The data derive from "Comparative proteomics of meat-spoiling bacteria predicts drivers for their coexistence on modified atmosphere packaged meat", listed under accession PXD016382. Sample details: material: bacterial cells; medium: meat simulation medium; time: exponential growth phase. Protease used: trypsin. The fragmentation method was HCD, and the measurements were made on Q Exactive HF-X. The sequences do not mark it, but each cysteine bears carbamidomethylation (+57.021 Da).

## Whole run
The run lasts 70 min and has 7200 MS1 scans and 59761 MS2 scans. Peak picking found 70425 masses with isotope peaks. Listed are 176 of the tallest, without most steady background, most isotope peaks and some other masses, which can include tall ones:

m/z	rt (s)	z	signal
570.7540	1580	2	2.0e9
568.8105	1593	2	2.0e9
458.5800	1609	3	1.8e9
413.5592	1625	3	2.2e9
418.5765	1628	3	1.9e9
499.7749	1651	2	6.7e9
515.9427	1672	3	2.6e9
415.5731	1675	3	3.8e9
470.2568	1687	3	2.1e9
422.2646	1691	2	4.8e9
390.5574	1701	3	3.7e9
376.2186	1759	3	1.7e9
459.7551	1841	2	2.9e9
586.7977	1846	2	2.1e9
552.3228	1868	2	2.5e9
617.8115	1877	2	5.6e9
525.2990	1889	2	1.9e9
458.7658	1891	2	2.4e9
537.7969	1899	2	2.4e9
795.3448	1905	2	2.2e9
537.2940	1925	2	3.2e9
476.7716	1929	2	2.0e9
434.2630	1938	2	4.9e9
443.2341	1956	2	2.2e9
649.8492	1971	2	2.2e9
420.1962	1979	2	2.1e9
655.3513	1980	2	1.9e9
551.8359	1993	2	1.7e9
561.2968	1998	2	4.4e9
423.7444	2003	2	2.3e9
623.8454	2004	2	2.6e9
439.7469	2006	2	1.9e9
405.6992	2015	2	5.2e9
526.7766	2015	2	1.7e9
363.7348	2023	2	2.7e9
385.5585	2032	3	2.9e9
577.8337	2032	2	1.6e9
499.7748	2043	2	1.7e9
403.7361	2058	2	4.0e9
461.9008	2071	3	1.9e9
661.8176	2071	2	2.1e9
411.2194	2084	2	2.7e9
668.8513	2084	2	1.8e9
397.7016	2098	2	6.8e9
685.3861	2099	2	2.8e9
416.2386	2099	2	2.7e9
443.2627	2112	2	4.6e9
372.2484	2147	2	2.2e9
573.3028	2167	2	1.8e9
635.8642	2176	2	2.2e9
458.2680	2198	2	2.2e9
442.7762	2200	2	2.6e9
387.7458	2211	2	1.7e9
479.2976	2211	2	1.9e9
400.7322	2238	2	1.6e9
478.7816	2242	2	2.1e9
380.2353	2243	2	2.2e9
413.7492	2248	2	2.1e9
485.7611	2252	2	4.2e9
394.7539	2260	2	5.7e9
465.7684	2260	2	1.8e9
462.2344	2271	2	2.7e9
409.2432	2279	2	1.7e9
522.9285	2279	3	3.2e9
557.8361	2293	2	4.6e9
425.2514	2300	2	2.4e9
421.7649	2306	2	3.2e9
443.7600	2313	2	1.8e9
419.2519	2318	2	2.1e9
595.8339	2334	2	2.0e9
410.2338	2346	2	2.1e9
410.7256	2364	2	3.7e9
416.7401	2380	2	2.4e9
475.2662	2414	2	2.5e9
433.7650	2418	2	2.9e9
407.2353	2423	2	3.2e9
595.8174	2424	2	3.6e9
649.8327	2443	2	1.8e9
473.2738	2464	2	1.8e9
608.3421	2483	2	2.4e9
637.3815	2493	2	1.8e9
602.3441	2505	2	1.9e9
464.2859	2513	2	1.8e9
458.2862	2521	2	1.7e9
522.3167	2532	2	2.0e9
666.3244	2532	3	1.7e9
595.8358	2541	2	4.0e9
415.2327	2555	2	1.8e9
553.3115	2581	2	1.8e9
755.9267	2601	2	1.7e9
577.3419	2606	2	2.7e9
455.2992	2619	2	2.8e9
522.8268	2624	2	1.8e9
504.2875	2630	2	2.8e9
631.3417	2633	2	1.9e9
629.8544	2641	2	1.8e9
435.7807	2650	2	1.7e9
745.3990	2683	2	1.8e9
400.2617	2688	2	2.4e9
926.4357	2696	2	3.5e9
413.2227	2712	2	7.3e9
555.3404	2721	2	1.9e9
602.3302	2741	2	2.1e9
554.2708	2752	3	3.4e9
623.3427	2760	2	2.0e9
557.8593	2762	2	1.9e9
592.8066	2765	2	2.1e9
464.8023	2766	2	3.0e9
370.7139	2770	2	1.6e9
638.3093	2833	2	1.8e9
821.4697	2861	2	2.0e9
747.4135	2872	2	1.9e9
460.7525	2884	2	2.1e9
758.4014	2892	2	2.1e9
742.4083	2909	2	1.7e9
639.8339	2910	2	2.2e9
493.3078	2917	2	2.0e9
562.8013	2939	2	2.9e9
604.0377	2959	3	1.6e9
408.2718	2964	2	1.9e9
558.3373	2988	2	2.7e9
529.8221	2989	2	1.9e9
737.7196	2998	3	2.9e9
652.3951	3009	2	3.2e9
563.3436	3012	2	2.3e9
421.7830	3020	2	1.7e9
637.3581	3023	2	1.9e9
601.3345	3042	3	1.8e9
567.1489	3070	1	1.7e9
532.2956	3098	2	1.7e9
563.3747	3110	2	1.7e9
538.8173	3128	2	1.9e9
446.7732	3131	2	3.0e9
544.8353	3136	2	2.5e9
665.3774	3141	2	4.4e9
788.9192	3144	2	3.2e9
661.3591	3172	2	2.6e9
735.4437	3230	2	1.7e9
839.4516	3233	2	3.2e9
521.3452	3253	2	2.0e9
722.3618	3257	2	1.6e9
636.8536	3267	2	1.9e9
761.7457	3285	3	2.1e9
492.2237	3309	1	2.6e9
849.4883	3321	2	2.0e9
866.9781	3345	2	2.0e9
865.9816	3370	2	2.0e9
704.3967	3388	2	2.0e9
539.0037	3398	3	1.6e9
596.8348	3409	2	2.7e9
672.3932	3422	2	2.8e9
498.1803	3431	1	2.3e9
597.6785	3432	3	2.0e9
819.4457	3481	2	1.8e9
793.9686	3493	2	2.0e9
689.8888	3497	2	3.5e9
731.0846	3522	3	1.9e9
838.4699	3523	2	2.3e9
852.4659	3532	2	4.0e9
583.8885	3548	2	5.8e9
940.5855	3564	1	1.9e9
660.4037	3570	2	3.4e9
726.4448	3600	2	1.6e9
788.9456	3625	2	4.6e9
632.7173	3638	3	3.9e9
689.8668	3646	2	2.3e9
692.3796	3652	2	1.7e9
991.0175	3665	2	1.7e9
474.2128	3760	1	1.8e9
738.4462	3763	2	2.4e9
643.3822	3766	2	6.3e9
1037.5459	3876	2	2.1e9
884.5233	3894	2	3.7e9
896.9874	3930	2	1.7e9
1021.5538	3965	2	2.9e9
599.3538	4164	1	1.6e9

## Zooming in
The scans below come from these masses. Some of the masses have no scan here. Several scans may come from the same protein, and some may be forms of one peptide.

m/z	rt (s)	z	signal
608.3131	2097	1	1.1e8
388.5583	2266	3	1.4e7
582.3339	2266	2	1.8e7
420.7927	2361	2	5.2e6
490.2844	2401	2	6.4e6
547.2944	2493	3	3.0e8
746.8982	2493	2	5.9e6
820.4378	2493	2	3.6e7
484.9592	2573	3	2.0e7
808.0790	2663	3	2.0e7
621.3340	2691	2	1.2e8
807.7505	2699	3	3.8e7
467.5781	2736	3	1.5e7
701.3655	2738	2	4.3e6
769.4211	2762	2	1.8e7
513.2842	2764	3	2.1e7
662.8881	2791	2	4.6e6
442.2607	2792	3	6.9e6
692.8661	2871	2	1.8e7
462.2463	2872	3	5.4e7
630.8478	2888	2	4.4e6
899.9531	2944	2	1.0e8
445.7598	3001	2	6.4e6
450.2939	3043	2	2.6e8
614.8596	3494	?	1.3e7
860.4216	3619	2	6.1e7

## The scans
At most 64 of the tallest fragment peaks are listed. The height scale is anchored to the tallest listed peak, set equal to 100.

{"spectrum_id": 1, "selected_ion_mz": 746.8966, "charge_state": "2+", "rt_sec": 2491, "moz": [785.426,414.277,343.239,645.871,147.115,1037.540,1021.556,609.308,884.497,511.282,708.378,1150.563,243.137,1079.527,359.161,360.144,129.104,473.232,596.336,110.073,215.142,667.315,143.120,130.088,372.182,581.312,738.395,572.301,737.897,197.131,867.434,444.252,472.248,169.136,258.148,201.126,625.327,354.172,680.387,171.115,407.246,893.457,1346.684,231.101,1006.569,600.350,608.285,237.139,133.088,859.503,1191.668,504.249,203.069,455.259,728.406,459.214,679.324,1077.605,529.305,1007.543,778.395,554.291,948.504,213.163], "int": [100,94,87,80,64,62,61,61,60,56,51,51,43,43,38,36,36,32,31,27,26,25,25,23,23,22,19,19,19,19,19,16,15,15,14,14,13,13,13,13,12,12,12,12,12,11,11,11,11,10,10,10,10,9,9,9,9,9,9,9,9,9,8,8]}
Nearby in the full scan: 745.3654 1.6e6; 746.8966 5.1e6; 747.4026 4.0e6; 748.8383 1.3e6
Candidate: SDVGLHVGQADAPVK
Confidence: fairly confident
Competing matches: none in contention
Fragment ions: 785.426 y8, 414.277 y4, 343.239 y3, 645.871 y13^2+, 147.115 y1, 1021.556 y10, 609.308 b6, 884.497 y9, 511.282 y10^2+, 708.378 b7, 1150.563 b12, 1079.527 b11, 359.161 b4, 129.104 y1-H2O, 596.336 y12^2+, 110.073 imm(H), 143.120 int GL-CO, 130.088 y1-NH3, 581.312 a6, 738.395 precursor-NH3^2+, 737.897 precursor-H2O^2+, 197.131 int PV, 444.252 a5, 472.248 b5, 169.136 int PV-CO, 171.115 int GL, 407.246 int VGLH, 893.457 b9, 1346.684 b14, 600.350 y6, 237.139 int HV, 1191.668 y12, 203.069 b2, 728.406 y7, 529.305 y5

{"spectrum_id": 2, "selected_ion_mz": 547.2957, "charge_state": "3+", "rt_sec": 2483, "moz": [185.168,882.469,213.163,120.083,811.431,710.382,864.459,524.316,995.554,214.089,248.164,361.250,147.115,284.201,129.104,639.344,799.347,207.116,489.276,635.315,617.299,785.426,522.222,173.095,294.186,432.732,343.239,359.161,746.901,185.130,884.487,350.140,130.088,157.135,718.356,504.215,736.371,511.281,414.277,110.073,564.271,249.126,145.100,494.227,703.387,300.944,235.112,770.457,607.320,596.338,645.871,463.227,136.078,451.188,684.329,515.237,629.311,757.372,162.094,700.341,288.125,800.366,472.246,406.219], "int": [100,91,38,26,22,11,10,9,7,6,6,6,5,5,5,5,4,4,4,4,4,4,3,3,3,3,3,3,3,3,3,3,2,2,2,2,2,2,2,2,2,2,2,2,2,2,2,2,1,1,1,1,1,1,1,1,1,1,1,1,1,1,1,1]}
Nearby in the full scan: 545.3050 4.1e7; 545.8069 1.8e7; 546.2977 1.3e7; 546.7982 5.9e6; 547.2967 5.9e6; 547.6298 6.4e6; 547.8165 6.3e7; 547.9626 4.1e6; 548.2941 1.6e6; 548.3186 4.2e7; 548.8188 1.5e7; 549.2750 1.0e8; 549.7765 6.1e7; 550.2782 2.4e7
Compared with scan 1, the neutral mass is about 147.09 Da heavier. Shared peaks include that scan's y1, y3, y4, y8, y9, y10^2+, y12^2+ and y13^2+.
Candidate: FSDVGLHVGQADAPVK
Confidence: confident
Competing matches: none in contention
Fragment ions: 120.083 imm(F), 147.115 y1, 129.104 y1-H2O, 207.116 a2, 785.426 y8, 343.239 y3, 746.901 y15^2+, 884.487 y9, 350.140 b3, 130.088 y1-NH3, 511.281 y10^2+, 414.277 y4, 110.073 imm(H), 703.387 y14^2+, 235.112 b2, 596.338 y12^2+, 645.871 y13^2+

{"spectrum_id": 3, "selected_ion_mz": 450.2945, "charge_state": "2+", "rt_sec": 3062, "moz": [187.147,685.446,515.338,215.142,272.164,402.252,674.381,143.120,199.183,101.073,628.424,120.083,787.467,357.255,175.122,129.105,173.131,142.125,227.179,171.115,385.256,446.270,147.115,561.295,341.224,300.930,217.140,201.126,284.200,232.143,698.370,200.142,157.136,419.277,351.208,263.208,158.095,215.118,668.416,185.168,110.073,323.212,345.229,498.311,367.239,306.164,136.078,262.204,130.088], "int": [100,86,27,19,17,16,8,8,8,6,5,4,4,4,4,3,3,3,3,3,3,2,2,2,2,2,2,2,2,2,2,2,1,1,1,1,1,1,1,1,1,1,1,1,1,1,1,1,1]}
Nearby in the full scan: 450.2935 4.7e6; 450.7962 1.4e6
Candidate: TIGIIGLGR
Confidence: confident
Competing matches: none in contention
Fragment ions: 187.147 a2, 685.446 y7, 515.338 y5, 215.142 b2, 272.164 b3, 402.252 y4, 143.120 int IG-CO, 199.183 int II-CO, 628.424 y6, 175.122 y1, 227.179 int II, 171.115 int IG, 341.224 int GIIG, 284.200 int IGI, 232.143 y2, 158.095 y1-NH3, 215.118 y2-NH3, 668.416 y7-NH3, 345.229 y3, 498.311 y5-NH3, 367.239 b4-H2O

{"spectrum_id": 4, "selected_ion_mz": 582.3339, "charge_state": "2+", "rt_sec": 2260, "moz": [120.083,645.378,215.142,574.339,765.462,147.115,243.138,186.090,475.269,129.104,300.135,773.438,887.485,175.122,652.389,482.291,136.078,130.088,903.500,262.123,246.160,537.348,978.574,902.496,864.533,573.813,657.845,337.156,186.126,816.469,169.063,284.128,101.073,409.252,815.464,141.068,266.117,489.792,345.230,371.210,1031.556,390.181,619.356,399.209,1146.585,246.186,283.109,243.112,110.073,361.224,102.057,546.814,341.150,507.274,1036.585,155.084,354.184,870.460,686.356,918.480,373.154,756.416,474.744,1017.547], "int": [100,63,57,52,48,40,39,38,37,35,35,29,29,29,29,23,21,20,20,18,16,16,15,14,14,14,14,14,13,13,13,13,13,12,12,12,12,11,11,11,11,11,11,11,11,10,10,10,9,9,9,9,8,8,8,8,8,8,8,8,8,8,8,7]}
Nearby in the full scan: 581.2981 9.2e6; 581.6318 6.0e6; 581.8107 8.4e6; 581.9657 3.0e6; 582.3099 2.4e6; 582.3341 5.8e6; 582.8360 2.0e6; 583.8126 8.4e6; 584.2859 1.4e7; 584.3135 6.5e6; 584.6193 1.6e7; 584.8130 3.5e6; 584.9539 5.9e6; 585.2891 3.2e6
Candidate: ANNVLDKYVK
Confidence: confident
Competing matches: none in contention
Fragment ions: 765.462 y6, 147.115 y1, 186.090 b2, 129.104 y1-H2O, 300.135 b3, 136.078 imm(Y), 130.088 y1-NH3, 537.348 y4, 978.574 y8, 864.533 y7, 169.063 b2-NH3, 409.252 y3, 489.792 y8^2+, 371.210 a4, 399.209 b4, 246.186 y2, 283.109 b3-NH3, 546.814 y9^2+, 918.480 b8, 1017.547 b9

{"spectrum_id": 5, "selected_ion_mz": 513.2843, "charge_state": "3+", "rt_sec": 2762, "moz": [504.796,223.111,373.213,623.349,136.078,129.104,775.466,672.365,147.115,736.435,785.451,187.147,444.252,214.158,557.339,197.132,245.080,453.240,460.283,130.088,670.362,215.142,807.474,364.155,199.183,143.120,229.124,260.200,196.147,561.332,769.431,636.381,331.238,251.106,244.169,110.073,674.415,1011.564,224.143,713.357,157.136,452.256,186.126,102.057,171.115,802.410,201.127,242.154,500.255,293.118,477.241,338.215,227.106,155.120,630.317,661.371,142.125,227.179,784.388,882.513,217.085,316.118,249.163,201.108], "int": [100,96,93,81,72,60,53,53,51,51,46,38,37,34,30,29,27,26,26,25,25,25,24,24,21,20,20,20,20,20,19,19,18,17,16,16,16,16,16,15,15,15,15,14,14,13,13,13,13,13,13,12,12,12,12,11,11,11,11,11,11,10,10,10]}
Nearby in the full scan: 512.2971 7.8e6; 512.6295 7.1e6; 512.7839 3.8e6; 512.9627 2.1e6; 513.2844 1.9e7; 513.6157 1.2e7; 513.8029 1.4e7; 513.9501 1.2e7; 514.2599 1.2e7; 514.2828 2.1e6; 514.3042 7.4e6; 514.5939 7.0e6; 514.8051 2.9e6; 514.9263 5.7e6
Candidate: GKTVDETALYEALK
Confidence: confident
Competing matches: none in contention
Fragment ions: 623.349 y5, 136.078 imm(Y), 129.104 y1-H2O, 147.115 y1, 736.435 y6, 444.252 int KTVD, 460.283 y4, 130.088 y1-NH3, 807.474 y7, 364.155 int YEA, 260.200 y2, 331.238 y3, 713.357 b7-H2O, 186.126 b2, 102.057 imm(E), 802.410 b8, 477.241 int ALYE, 630.317 b6, 784.388 b8-H2O
Likely co-fragmented peptide: VADEIEIVGIHDTK/3 at m/z 513.61, with 171.115 b2, 500.255 y4, 670.362 y6, 769.431 y7, 882.513 y8, 1011.564 y9

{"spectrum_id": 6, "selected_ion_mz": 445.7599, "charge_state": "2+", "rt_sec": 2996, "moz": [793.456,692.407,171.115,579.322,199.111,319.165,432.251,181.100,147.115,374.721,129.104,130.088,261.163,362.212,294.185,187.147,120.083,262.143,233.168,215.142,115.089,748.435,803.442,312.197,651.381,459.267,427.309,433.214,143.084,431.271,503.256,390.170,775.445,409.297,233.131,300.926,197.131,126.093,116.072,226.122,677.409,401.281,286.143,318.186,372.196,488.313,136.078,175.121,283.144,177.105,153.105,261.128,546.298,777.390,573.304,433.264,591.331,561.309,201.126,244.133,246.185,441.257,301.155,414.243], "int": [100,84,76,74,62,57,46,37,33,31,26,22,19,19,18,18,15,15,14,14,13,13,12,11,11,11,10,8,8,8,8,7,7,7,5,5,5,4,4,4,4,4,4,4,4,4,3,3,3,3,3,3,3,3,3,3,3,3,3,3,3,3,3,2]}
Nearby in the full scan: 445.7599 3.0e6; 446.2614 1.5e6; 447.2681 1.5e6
Candidate: PTIFIGDK
Confidence: confident
Competing matches: none in contention
Fragment ions: 793.456 y7, 692.407 y6, 171.115 a2, 579.322 y5, 199.111 b2, 319.165 y3, 432.251 y4, 181.100 b2-H2O, 147.115 y1, 129.104 y1-H2O, 130.088 y1-NH3, 261.163 int IF, 362.212 int TIF, 294.185 b3-H2O, 187.147 int TI-CO, 120.083 imm(F), 262.143 y2, 233.168 int IF-CO, 215.142 int TI, 312.197 b3, 459.267 b4, 433.214 int FIGD, 431.271 a4, 775.445 y7-H2O, 197.131 int TI-H2O, 286.143 int IGD, 318.186 int FIG, 561.309 y5-H2O, 244.133 y2-H2O, 441.257 b4-H2O, 301.155 y3-H2O, 414.243 y4-H2O

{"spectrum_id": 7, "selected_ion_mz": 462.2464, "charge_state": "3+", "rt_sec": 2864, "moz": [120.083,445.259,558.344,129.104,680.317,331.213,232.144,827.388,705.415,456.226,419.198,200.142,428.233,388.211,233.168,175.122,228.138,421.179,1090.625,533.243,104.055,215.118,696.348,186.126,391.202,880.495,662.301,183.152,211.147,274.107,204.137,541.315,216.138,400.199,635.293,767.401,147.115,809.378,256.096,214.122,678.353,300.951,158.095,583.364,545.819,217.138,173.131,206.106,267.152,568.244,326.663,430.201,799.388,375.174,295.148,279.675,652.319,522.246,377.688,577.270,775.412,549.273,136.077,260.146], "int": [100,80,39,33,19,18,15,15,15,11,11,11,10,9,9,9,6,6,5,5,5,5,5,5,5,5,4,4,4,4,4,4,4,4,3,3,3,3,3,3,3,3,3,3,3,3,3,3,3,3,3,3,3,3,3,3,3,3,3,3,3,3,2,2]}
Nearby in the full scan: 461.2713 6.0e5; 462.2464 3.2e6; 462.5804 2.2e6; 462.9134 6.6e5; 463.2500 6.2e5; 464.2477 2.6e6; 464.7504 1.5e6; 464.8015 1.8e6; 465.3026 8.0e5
Candidate: MKDSAFFINVGR
Confidence: fairly confident
Competing matches: none in contention
Fragment ions: 120.083 imm(F), 445.259 y4, 558.344 y5, 680.317 b6, 331.213 y3, 232.144 y2, 827.388 b7, 705.415 y6, 200.142 int IN-CO, 428.233 y4-NH3, 175.122 y1, 228.138 int IN, 421.179 int DSAF, 533.243 b5, 104.055 imm(M), 215.118 y2-NH3, 186.126 int NV-CO, 662.301 b6-H2O, 274.107 int DSA, 541.315 y5-NH3, 809.378 b7-H2O, 256.096 int DSA-H2O, 214.122 int NV, 158.095 y1-NH3, 267.152 int FF-CO, 799.388 a7, 375.174 b3, 295.148 int FF, 279.675 y5^2+, 652.319 a6, 260.146 b2

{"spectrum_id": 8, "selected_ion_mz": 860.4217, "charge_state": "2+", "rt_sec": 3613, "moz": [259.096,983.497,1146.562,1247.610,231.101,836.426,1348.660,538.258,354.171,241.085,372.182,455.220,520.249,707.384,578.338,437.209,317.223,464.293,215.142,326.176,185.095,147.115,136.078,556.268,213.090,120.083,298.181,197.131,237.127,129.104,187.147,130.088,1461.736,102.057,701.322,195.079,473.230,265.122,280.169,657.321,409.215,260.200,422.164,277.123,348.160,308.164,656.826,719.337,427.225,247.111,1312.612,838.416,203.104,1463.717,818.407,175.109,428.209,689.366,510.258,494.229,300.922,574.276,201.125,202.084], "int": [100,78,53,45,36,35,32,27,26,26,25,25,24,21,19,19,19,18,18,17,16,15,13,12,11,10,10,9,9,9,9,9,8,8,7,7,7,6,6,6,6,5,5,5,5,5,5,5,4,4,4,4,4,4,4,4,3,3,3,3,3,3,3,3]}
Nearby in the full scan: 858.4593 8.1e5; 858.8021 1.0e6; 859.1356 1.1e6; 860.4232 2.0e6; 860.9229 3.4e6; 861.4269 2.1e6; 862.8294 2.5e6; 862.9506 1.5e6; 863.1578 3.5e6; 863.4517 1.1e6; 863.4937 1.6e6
Candidate: EELTTYFEENFGLK
Confidence: confident
Competing matches: none in contention
Fragment ions: 259.096 b2, 983.497 y8, 1146.562 y9, 1247.610 y10, 231.101 a2, 836.426 y7, 1348.660 y11, 354.171 b3-H2O, 241.085 b2-H2O, 372.182 b3, 455.220 b4-H2O, 707.384 y6, 578.338 y5, 317.223 y3, 464.293 y4, 215.142 int LT, 185.095 int TT-H2O, 147.115 y1, 136.078 imm(Y), 556.268 b5-H2O, 120.083 imm(F), 197.131 int LT-H2O, 237.127 int TY-CO, 129.104 y1-H2O, 187.147 int LT-CO, 130.088 y1-NH3, 1461.736 y12, 102.057 a1, 473.230 b4, 265.122 int TY, 260.200 y2, 277.123 int FE, 719.337 b6-H2O, 247.111 int TY-H2O, 203.104 int TT, 175.109 int TT-CO, 689.366 y6-H2O, 574.276 b5

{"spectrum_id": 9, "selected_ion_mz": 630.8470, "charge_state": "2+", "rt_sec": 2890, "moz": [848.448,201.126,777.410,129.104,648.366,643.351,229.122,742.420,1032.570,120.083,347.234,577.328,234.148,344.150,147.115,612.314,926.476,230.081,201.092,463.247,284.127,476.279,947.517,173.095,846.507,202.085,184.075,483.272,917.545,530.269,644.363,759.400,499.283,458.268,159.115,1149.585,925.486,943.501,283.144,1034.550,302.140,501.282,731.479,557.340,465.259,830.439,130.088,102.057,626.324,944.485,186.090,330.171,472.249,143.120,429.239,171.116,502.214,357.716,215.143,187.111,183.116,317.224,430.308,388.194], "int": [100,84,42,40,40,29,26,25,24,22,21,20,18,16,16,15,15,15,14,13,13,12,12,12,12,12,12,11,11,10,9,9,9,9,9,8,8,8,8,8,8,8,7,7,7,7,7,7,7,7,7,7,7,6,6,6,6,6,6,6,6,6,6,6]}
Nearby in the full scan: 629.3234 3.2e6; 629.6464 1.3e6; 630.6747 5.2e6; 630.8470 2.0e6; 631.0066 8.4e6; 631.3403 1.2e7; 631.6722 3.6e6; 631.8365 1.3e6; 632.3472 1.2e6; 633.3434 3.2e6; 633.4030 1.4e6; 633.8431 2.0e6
Candidate: DLDADTTVLAVK
Confidence: confident
Competing matches: none in contention
Fragment ions: 201.126 a2, 129.104 y1-H2O, 229.122 b2, 1032.570 y10, 344.150 b3, 147.115 y1, 846.507 y8, 917.545 y9, 731.479 y7, 130.088 y1-NH3, 317.224 y3, 430.308 y4
Likely co-fragmented peptide: ANKTDLVNSVAEATELSK/3 at m/z 630.67, with 186.090 b2, 234.148 y2, 347.234 y3, 476.279 y4, 530.269 b5, 577.328 y5, 643.351 b6, 648.366 y6, 742.420 b7, 777.410 y7, 848.448 y8, 943.501 b9, 947.517 y9, 1034.550 y10

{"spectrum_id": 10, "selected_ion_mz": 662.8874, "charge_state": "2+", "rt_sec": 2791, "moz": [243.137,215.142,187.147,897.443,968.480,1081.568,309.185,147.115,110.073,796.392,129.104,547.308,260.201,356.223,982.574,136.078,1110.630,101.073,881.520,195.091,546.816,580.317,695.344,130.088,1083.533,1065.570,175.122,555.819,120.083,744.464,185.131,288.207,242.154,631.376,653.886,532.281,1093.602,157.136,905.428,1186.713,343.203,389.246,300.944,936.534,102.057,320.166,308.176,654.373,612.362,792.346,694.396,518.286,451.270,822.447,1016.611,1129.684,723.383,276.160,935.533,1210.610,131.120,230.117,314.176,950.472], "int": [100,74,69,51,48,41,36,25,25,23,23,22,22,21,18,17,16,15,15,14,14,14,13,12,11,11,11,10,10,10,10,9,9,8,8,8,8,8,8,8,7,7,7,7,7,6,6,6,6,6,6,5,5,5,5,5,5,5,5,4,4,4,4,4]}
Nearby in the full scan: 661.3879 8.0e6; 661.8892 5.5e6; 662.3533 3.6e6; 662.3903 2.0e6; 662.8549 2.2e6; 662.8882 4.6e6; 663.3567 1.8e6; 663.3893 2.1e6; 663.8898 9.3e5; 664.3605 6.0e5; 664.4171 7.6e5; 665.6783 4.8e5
Candidate: TIQTHLLEELK
Confidence: confident
Competing matches: none in contention
Fragment ions: 215.142 b2, 187.147 a2, 147.115 y1, 110.073 imm(H), 129.104 y1-H2O, 547.308 y9-NH3^2+, 260.201 y2, 982.574 y8, 1110.630 y9, 101.073 imm(Q), 881.520 y7, 546.816 y9-H2O^2+, 130.088 y1-NH3, 1065.570 b9, 555.819 y9^2+, 744.464 y6, 631.376 y5, 653.886 precursor-H2O^2+, 1093.602 y9-NH3, 343.203 b3, 389.246 y3, 936.534 b8, 102.057 imm(E), 654.373 precursor-NH3^2+, 612.362 y10^2+, 694.396 b6, 518.286 y4
Likely co-fragmented peptide: LELATTDEYIR/2 at m/z 662.35, with 175.122 y1, 243.137 b2, 288.207 y2, 356.223 b3, 451.270 y3, 580.317 y4, 695.344 y5, 796.392 y6, 897.443 y7, 968.480 y8, 1081.568 y9, 1210.610 y10

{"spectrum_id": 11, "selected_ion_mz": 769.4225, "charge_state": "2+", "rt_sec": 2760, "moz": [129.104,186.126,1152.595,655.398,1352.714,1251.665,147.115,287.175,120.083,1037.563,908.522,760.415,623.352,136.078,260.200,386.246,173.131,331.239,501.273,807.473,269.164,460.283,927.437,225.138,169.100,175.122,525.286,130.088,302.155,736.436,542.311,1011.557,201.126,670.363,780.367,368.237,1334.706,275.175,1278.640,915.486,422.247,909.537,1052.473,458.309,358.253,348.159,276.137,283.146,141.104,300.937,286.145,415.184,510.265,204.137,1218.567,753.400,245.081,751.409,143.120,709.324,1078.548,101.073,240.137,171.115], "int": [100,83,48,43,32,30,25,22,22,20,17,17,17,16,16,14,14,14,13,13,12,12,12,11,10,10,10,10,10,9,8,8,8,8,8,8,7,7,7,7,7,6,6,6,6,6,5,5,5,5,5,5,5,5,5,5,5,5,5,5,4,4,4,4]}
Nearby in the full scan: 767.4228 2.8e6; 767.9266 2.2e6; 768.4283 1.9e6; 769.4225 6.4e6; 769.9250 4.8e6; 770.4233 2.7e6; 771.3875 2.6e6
The same neutral mass as scan 5, at another charge and at about the same time. Shared peaks include that scan's b2, y1, y2, y3, y4, y5, y6 and y7.
Candidate: GKTVDETALYEALK
Confidence: confident
Competing matches: none in contention
Fragment ions: 129.104 y1-H2O, 186.126 b2, 1152.595 y10, 1352.714 y12, 1251.665 y11, 147.115 y1, 287.175 b3, 1037.563 y9, 908.522 y8, 760.415 precursor-H2O^2+, 623.352 y5, 136.078 imm(Y), 260.200 y2, 386.246 b4, 173.131 int TV-CO, 331.239 y3, 501.273 b5, 807.473 y7, 269.164 b3-H2O, 460.283 y4, 169.100 b2-NH3, 130.088 y1-NH3, 736.436 y6, 201.126 int TV, 368.237 b4-H2O, 1334.706 y12-H2O, 1278.640 b12, 915.486 b9, 358.253 a4, 245.081 int DE, 1078.548 b10

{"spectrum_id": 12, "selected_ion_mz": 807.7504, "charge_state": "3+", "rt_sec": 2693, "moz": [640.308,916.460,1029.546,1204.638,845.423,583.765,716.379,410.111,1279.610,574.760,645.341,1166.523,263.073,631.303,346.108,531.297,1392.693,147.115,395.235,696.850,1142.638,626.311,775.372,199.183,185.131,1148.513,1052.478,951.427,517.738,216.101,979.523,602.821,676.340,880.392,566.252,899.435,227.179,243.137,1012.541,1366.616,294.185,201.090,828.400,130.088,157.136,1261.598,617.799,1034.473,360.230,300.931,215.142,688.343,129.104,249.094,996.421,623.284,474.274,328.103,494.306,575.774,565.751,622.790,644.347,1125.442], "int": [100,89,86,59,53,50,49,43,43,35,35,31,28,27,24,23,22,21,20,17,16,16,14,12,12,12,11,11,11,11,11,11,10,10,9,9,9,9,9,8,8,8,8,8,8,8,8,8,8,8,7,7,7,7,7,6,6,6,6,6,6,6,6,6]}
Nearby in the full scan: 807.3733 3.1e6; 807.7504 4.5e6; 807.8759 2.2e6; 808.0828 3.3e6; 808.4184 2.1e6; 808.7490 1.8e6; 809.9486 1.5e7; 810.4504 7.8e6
Candidate: ELENHQEATNLIIAEANGNNVK
Confidence: confident
Competing matches: none in contention
Fragment ions: 640.308 b11^2+, 916.460 y9, 1029.546 y10, 845.423 y8, 583.765 b10^2+, 716.379 y7, 1279.610 b11, 574.760 b10-H2O^2+, 645.341 y6, 1166.523 b10, 631.303 b11-H2O^2+, 531.297 y5, 1392.693 b12, 147.115 y1, 696.850 b12^2+, 1142.638 y11, 199.183 int LI-CO, 185.131 int IA, 1148.513 b10-H2O, 1052.478 b9, 951.427 b8, 517.738 b9-H2O^2+, 216.101 int TN, 880.392 b7, 899.435 y9-NH3, 227.179 int LI, 243.137 b2, 201.090 int EA, 828.400 y8-NH3, 130.088 y1-NH3, 157.136 int IA-CO, 1261.598 b11-H2O, 1034.473 b9-H2O, 360.230 y3, 215.142 a2, 688.343 b12-NH3^2+, 129.104 y1-H2O, 623.284 b5, 474.274 y4
Likely co-fragmented peptide: M[Oxidation]DM[Oxidation]PGAEENLVTFK/2 at m/z 807.38, with 263.073 b2, 294.185 y2, 395.235 y3, 410.111 b3, 494.306 y4, 979.523 y8, 1204.638 y11

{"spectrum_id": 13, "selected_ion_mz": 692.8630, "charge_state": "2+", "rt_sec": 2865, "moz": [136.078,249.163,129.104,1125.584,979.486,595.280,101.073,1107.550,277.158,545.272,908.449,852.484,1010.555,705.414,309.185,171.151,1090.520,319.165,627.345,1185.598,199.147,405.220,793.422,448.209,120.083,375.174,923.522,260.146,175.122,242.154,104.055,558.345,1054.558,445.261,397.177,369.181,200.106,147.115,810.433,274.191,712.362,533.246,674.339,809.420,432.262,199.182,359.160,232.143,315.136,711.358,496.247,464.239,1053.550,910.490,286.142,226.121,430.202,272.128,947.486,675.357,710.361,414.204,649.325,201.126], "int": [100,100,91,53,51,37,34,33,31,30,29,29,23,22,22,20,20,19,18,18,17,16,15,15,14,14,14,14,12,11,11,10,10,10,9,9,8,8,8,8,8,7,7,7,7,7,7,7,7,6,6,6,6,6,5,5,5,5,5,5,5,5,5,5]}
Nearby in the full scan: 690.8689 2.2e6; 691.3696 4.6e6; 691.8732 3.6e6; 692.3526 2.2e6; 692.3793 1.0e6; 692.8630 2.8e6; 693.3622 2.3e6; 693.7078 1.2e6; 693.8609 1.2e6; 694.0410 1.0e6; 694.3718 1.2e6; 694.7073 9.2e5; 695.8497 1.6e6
The same neutral mass as scan 7, at another charge and at about the same time. Shared peaks include scan 7's b2, b3, b5, y1, y2, y4, y5 and y6.
Candidate: MKDSAFFINVGR
Confidence: confident
Competing matches: none in contention
Fragment ions: 1125.584 y10, 852.484 y7, 1010.555 y9, 705.414 y6, 627.345 y11^2+, 120.083 imm(F), 375.174 b3, 923.522 y8, 260.146 b2, 175.122 y1, 104.055 imm(M), 558.345 y5, 445.261 y4, 533.246 b5, 232.143 y2

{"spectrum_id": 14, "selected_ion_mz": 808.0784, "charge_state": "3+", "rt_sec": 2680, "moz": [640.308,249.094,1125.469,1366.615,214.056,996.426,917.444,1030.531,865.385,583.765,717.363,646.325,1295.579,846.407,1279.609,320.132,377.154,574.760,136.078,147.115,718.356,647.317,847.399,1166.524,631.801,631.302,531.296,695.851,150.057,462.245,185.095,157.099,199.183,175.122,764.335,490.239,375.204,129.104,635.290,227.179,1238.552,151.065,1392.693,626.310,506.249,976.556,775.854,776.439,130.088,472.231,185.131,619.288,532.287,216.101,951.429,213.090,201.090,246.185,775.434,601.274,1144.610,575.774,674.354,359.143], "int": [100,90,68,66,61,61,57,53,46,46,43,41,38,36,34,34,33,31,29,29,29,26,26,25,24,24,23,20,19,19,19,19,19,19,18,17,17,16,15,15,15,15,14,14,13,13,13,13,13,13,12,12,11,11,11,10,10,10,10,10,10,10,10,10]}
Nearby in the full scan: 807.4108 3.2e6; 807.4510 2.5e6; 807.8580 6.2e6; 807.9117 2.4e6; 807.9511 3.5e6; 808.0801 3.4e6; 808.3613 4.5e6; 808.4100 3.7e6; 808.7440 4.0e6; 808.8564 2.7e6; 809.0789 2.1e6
Compared with scan 12, this peptide measures about 0.98 Da heavier. Recurring here: that scan's b8, b10, b10^2+, b11, b11^2+, b12, y1 and y5. Shifted by that mass: scan 12's y6 to 646.325, y7 to 717.363, y8 to 846.407, y9 to 917.444, y10 to 1030.531.
Candidate: ELENHQEATNLIIAEAN[Deamidated]GNNVK
Confidence: fairly confident
Competing matches: none in contention
Fragment ions: 640.308 b11^2+, 917.444 y9, 1030.531 y10, 583.765 b10^2+, 717.363 y7, 646.325 y6, 846.407 y8, 1279.609 b11, 574.760 b10-H2O^2+, 147.115 y1, 1166.524 b10, 631.801 b11-NH3^2+, 631.302 b11-H2O^2+, 531.296 y5, 129.104 y1-H2O, 1392.693 b12, 130.088 y1-NH3, 951.429 b8, 246.185 y2

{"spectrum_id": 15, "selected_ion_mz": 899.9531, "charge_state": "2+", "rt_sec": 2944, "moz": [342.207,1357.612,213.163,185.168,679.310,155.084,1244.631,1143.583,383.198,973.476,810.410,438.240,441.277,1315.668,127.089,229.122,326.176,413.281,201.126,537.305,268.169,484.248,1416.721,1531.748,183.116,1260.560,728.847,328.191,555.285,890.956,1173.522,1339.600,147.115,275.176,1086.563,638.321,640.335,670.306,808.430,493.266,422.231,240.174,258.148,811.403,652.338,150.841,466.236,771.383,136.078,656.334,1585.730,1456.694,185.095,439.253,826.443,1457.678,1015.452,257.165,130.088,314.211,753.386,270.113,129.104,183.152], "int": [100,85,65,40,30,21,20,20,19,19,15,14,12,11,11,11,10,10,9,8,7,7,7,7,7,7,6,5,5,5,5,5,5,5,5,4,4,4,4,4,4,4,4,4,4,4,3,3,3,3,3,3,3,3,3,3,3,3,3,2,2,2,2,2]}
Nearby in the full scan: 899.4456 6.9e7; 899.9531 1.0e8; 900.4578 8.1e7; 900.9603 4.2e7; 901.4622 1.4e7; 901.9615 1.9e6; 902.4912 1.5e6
Candidate: GPLDTATGLYGTDVYQK
Confidence: fairly confident
Competing matches: none in contention
Fragment ions: 155.084 b2, 1244.631 y11, 1143.583 y10, 383.198 b4, 973.476 y8, 810.410 y7, 438.240 y3, 1315.668 y12, 127.089 a2, 326.176 int PLD, 537.305 y4, 268.169 b3, 484.248 b5, 1416.721 y13, 1531.748 y14, 555.285 b6, 890.956 precursor-H2O^2+, 147.115 y1, 275.176 y2, 1086.563 y9, 638.321 b7-H2O, 808.430 b9-H2O, 240.174 a3, 258.148 y2-NH3, 652.338 y5, 466.236 b5-H2O, 136.078 imm(Y), 656.334 b7, 826.443 b9, 257.165 y2-H2O, 130.088 y1-NH3, 753.386 y6, 129.104 y1-H2O
Likely co-fragmented peptide: LVEVPSGTDEMFASSTK/2 at m/z 899.44, with 213.163 b2, 342.207 b3, 422.231 y4, 441.277 b4, 493.266 y5, 640.335 y6, 771.383 y7, 1015.452 y9, 1173.522 y11, 1260.560 y12, 1357.612 y13, 1585.730 y15

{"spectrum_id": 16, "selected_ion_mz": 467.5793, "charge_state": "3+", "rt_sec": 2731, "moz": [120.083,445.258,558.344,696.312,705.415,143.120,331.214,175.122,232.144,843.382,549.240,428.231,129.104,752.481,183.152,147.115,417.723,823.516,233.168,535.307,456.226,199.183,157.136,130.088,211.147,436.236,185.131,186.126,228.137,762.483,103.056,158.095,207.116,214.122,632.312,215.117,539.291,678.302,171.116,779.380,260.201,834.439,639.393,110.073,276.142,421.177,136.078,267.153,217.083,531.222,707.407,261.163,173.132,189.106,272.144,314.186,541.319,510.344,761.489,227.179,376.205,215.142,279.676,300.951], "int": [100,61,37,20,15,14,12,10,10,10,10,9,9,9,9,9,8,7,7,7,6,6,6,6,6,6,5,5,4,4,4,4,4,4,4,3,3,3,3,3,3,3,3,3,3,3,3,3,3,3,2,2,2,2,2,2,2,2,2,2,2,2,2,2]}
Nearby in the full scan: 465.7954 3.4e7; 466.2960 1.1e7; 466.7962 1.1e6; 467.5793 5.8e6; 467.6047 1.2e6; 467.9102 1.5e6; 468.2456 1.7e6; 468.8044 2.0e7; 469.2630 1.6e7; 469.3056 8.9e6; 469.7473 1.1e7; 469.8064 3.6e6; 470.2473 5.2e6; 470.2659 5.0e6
Relative to scan 7, this peptide measures about 16.00 Da heavier. Shared peaks include that scan's y1, y2, y3, y4, y5, y5^2+ and y6. Moved by the same mass: scan 7's b2 to 276.142, b5 to 549.240, b6 to 696.312, b7 to 843.382.
Candidate: M[Oxidation]KDSAFFINVGR
Confidence: confident
Competing matches: none in contention
Fragment ions: 120.083 imm(F), 445.258 y4, 558.344 y5, 696.312 b6, 705.415 y6, 331.214 y3, 175.122 y1, 232.144 y2, 843.382 b7, 549.240 b5, 428.231 y4-NH3, 233.168 int FI-CO, 186.126 int NV-CO, 228.137 int IN, 158.095 y1-NH3, 214.122 int NV, 632.312 b6-CH4SO, 215.117 y2-NH3, 678.302 b6-H2O, 779.380 b7-CH4SO, 276.142 b2, 421.177 int DSAF, 261.163 int FI, 314.186 y3-NH3, 541.319 y5-NH3, 279.676 y5^2+

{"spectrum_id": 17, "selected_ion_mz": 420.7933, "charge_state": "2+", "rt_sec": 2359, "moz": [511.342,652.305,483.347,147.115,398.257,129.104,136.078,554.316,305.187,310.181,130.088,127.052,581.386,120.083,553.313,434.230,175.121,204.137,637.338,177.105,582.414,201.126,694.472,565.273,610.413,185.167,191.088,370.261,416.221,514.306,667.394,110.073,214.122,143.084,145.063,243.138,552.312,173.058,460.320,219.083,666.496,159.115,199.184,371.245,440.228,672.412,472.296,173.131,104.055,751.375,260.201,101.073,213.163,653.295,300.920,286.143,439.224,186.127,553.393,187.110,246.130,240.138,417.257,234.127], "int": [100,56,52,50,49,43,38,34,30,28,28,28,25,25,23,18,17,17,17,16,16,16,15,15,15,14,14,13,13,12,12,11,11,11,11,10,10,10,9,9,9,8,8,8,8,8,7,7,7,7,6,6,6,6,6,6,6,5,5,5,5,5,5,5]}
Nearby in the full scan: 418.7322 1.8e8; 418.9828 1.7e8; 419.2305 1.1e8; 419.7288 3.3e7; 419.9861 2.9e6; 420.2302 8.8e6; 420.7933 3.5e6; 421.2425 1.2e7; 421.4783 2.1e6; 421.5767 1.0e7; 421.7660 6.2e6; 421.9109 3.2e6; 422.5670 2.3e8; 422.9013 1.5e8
Candidate: TRIPLLK
Confidence: fairly confident
Competing matches: none in contention
Fragment ions: 147.115 y1, 129.104 y1-H2O, 130.088 y1-NH3, 581.386 b5, 694.472 b6, 371.245 b3, 260.201 y2, 553.393 a5

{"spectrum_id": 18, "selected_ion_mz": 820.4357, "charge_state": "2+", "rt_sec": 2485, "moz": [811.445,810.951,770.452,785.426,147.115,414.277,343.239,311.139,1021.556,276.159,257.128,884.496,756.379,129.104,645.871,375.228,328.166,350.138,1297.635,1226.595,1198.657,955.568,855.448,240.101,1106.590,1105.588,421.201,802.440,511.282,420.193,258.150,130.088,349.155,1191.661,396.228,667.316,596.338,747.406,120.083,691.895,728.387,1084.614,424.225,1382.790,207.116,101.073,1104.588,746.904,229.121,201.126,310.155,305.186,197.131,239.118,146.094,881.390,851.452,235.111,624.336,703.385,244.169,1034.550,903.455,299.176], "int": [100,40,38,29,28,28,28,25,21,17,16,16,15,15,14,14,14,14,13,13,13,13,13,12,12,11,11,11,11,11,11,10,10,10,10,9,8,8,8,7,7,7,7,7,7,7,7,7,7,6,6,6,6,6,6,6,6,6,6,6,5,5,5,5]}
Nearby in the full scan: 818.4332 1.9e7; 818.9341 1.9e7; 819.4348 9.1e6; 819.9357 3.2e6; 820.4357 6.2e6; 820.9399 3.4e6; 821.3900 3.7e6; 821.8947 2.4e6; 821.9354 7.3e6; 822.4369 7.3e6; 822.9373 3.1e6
Same neutral mass as scan 2, in a different charge state and at about the same time. Shared peaks include that scan's y4, y8, y9, y10^2+, y12^2+, y13^2+, y14^2+ and y15^2+.
Candidate: FSDVGLHVGQADAPVK
Confidence: confident
Competing matches: none in contention
Fragment ions: 785.426 y8, 147.115 y1, 414.277 y4, 343.239 y3, 1021.556 y10, 257.128 int GQA, 884.496 y9, 756.379 b7, 129.104 y1-H2O, 645.871 y13^2+, 350.138 b3, 1297.635 b13, 1226.595 b12, 855.448 b8, 511.282 y10^2+, 130.088 y1-NH3, 1191.661 y12, 596.338 y12^2+, 747.406 y15^2+ 13C, 120.083 imm(F), 728.387 a7, 207.116 a2, 101.073 imm(Q), 746.904 y15^2+, 235.111 b2, 703.385 y14^2+

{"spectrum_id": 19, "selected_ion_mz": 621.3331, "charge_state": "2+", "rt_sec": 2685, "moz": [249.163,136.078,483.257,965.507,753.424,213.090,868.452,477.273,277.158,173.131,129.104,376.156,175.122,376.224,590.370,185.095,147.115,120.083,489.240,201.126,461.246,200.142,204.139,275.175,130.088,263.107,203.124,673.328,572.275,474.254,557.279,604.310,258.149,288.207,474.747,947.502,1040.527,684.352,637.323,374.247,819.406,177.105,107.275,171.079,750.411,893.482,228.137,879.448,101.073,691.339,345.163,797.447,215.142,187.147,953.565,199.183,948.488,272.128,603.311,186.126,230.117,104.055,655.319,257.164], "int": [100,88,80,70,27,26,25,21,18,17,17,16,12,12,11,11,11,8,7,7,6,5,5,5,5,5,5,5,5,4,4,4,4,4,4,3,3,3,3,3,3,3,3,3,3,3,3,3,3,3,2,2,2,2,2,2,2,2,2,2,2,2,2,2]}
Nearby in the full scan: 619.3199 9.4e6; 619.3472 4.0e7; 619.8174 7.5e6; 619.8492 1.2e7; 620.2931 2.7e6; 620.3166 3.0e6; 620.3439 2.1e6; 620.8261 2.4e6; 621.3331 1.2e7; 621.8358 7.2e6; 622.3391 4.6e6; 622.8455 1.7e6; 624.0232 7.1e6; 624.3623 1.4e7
Candidate: YLPDYLTTQK
Confidence: confident
Competing matches: none in contention
Fragment ions: 249.163 a2, 136.078 imm(Y), 483.257 y8^2+, 965.507 y8, 753.424 y6, 213.090 int PD, 868.452 y7, 477.273 y4, 277.158 b2, 129.104 y1-H2O, 376.156 int PDY, 376.224 y3, 185.095 int PD-CO, 147.115 y1, 489.240 b4, 461.246 a4, 275.175 y2, 130.088 y1-NH3, 474.254 y8-H2O^2+, 258.149 y2-NH3, 474.747 y8-NH3^2+, 947.502 y8-H2O, 101.073 imm(Q), 691.339 int PDYLTT, 215.142 int LT, 187.147 int LT-CO, 948.488 y8-NH3, 230.117 int TQ, 257.164 y2-H2O

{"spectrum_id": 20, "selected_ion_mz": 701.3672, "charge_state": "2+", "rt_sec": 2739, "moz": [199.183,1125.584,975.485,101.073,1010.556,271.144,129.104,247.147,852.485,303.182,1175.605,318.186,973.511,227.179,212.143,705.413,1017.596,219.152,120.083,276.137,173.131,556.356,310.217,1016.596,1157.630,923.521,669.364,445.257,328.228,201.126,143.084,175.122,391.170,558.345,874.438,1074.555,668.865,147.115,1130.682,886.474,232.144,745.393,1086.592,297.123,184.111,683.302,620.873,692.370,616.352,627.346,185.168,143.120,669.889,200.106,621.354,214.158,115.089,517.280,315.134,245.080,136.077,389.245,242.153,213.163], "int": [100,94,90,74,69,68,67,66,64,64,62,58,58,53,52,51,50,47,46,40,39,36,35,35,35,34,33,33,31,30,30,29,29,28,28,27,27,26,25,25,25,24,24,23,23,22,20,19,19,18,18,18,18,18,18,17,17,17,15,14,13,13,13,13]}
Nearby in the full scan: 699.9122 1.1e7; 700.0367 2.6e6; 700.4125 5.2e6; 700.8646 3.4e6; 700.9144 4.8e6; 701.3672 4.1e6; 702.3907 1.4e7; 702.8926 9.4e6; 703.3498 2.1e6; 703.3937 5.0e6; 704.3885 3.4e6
Candidate: M[Oxidation]KDSAFFINVGR via the M+1 peak
Confidence: confident
Competing matches: none in contention
Fragment ions: 1125.584 y10, 1010.556 y9, 271.144 int NVG, 852.485 y7, 212.143 b2-CH4SO, 705.413 y6, 120.083 imm(F), 923.521 y8, 669.364 precursor-CH4SO^2+ 13C, 445.257 y4, 175.122 y1, 391.170 b3, 558.345 y5, 668.865 precursor-CH4SO^2+, 232.144 y2, 627.346 y11^2+

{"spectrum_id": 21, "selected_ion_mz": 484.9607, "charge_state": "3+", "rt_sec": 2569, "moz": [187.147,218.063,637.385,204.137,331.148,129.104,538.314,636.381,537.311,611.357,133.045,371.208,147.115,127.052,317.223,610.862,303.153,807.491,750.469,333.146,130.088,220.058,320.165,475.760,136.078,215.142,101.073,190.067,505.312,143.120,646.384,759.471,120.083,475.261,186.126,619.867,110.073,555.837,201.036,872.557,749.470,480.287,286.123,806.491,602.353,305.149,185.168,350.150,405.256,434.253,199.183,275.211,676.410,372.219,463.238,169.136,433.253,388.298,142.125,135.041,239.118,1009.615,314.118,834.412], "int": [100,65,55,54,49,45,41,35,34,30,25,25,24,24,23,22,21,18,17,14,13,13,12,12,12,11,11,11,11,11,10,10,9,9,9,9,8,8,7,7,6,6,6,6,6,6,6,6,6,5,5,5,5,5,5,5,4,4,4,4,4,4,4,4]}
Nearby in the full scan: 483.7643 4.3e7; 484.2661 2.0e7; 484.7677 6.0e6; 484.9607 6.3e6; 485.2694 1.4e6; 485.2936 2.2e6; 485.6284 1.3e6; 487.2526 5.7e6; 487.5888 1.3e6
Relative to scan 10, the neutral mass is about 128.10 Da heavier. The peaks in common include scan 10's b2 and y1. Moved by the same mass: scan 10's y2 to 388.298 (y3 here), y4 to 646.384 (y5 here), y5 to 759.471 (y6 here), y6 to 872.557 (y7 here), y7 to 1009.615 (y8 here).
Candidate: TIQTHLLEELKK
Confidence: confident
Competing matches: none in contention
Fragment ions: 187.147 a2, 129.104 y1-H2O, 611.357 y10-NH3^2+, 147.115 y1, 610.862 y10-H2O^2+, 130.088 y1-NH3, 215.142 b2, 101.073 imm(Q), 505.312 y8^2+, 646.384 y5, 759.471 y6, 619.867 y10^2+, 110.073 imm(H), 555.837 y9^2+, 872.557 y7, 275.211 y2, 676.410 y11^2+, 388.298 y3, 1009.615 y8
Likely co-fragmented peptide: CGIVGYIGK/2 at m/z 483.76, with 204.137 y2, 218.063 b2, 317.223 y3, 331.148 b3, 480.287 y4, 537.311 y5, 636.381 y6, 749.470 y7, 806.491 y8

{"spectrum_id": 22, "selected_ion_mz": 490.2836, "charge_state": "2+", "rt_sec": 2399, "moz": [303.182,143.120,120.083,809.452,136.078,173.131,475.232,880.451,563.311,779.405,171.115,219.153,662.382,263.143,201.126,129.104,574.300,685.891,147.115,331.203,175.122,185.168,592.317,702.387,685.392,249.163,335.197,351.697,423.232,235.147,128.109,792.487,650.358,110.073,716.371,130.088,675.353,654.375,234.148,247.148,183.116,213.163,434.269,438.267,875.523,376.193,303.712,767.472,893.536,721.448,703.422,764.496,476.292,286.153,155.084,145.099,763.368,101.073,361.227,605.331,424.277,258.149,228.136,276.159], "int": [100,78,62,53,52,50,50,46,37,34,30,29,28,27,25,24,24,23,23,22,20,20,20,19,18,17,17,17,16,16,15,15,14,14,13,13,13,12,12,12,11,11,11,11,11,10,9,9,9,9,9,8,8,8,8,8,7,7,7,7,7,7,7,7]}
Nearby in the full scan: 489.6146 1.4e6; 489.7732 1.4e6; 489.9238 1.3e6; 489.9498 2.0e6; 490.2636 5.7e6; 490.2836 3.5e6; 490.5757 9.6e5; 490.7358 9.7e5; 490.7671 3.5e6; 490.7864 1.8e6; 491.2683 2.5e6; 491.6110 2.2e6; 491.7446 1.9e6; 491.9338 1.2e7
Candidate: AVFVEVTSK
Confidence: confident
Competing matches: none in contention
Fragment ions: 143.120 a2, 120.083 imm(F), 809.452 y7, 563.311 y5, 171.115 b2, 662.382 y6, 129.104 y1-H2O, 147.115 y1, 335.197 y3, 130.088 y1-NH3, 234.148 y2, 434.269 y4, 376.193 int FVE
Likely co-fragmented peptide: VTENLFEK/2 at m/z 490.26, with 201.126 b2, 276.159 y2, 423.232 y3, 650.358 y5, 779.405 y6, 880.451 y7

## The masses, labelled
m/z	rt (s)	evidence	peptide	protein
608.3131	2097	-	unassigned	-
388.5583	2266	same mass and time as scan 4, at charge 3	ANNVLDKYVK	Thioredoxin (A0A1D2L707)
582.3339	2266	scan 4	ANNVLDKYVK	Thioredoxin (A0A1D2L707)
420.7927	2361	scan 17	TRIPLLK	glnH
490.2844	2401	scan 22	AVFVEVTSK	glnH
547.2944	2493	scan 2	FSDVGLHVGQADAPVK	Thioredoxin (A0A1D2L707)
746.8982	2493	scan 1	SDVGLHVGQADAPVK	Thioredoxin (A0A1D2L707)
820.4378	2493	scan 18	FSDVGLHVGQADAPVK	Thioredoxin (A0A1D2L707)
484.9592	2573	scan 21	TIQTHLLEELKK	Bifunctional glyoxylate/hydroxypyruvate reductase B (A0A1D2LQ16)
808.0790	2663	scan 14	ELENHQEATNLIIAEAN[Deamidated]GNNVK	Thioredoxin (A0A1D2L707)
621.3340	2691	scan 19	YLPDYLTTQK	Bifunctional glyoxylate/hydroxypyruvate reductase B (A0A1D2LQ16)
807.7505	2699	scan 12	ELENHQEATNLIIAEANGNNVK	Thioredoxin (A0A1D2L707)
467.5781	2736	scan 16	M[Oxidation]KDSAFFINVGR	Bifunctional glyoxylate/hydroxypyruvate reductase B (A0A1D2LQ16)
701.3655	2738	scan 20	M[Oxidation]KDSAFFINVGR via the M+1 peak	Bifunctional glyoxylate/hydroxypyruvate reductase B (A0A1D2LQ16)
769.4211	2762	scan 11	GKTVDETALYEALK	Bifunctional glyoxylate/hydroxypyruvate reductase B (A0A1D2LQ16)
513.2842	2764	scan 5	GKTVDETALYEALK	Bifunctional glyoxylate/hydroxypyruvate reductase B (A0A1D2LQ16)
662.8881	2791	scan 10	TIQTHLLEELK	Bifunctional glyoxylate/hydroxypyruvate reductase B (A0A1D2LQ16)
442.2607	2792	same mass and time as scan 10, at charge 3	TIQTHLLEELK	Bifunctional glyoxylate/hydroxypyruvate reductase B (A0A1D2LQ16)
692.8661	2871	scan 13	MKDSAFFINVGR	Bifunctional glyoxylate/hydroxypyruvate reductase B (A0A1D2LQ16)
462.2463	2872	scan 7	MKDSAFFINVGR	Bifunctional glyoxylate/hydroxypyruvate reductase B (A0A1D2LQ16)
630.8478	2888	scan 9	DLDADTTVLAVK	glnH
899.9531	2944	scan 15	GPLDTATGLYGTDVYQK	Bifunctional glyoxylate/hydroxypyruvate reductase B (A0A1D2LQ16)
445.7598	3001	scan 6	PTIFIGDK	Thioredoxin (A0A1D2L707)
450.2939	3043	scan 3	TIGIIGLGR	Bifunctional glyoxylate/hydroxypyruvate reductase B (A0A1D2LQ16)
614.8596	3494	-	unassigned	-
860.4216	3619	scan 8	EELTTYFEENFGLK	Thioredoxin (A0A1D2L707)

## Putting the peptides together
- Scans 1, 2, 4, 6, 8, 12, 14 and 18: 6 peptides of Thioredoxin (CNY62_03225, A0A1D2L707). These scans cover residues 6-21, 40-49, 104-139 and 142-149 of its 171 residues.
- Scans 3, 5, 7, 10, 11, 13, 15, 16, 19, 20 and 21: 7 peptides of Bifunctional glyoxylate/hydroxypyruvate reductase B (CNY62_03675, A0A1D2LQ16). These scans cover residues 9-20, 26-35, 132-157 and 229-254 of its 322 residues.
- Scans 9, 17 and 22: 3 peptides of Glutamine ABC transporter (Glutamine-binding lipoprotein) (glnH, A0A2X0S2C1). These scans cover residues 81-96 and 143-154 of its 261 residues.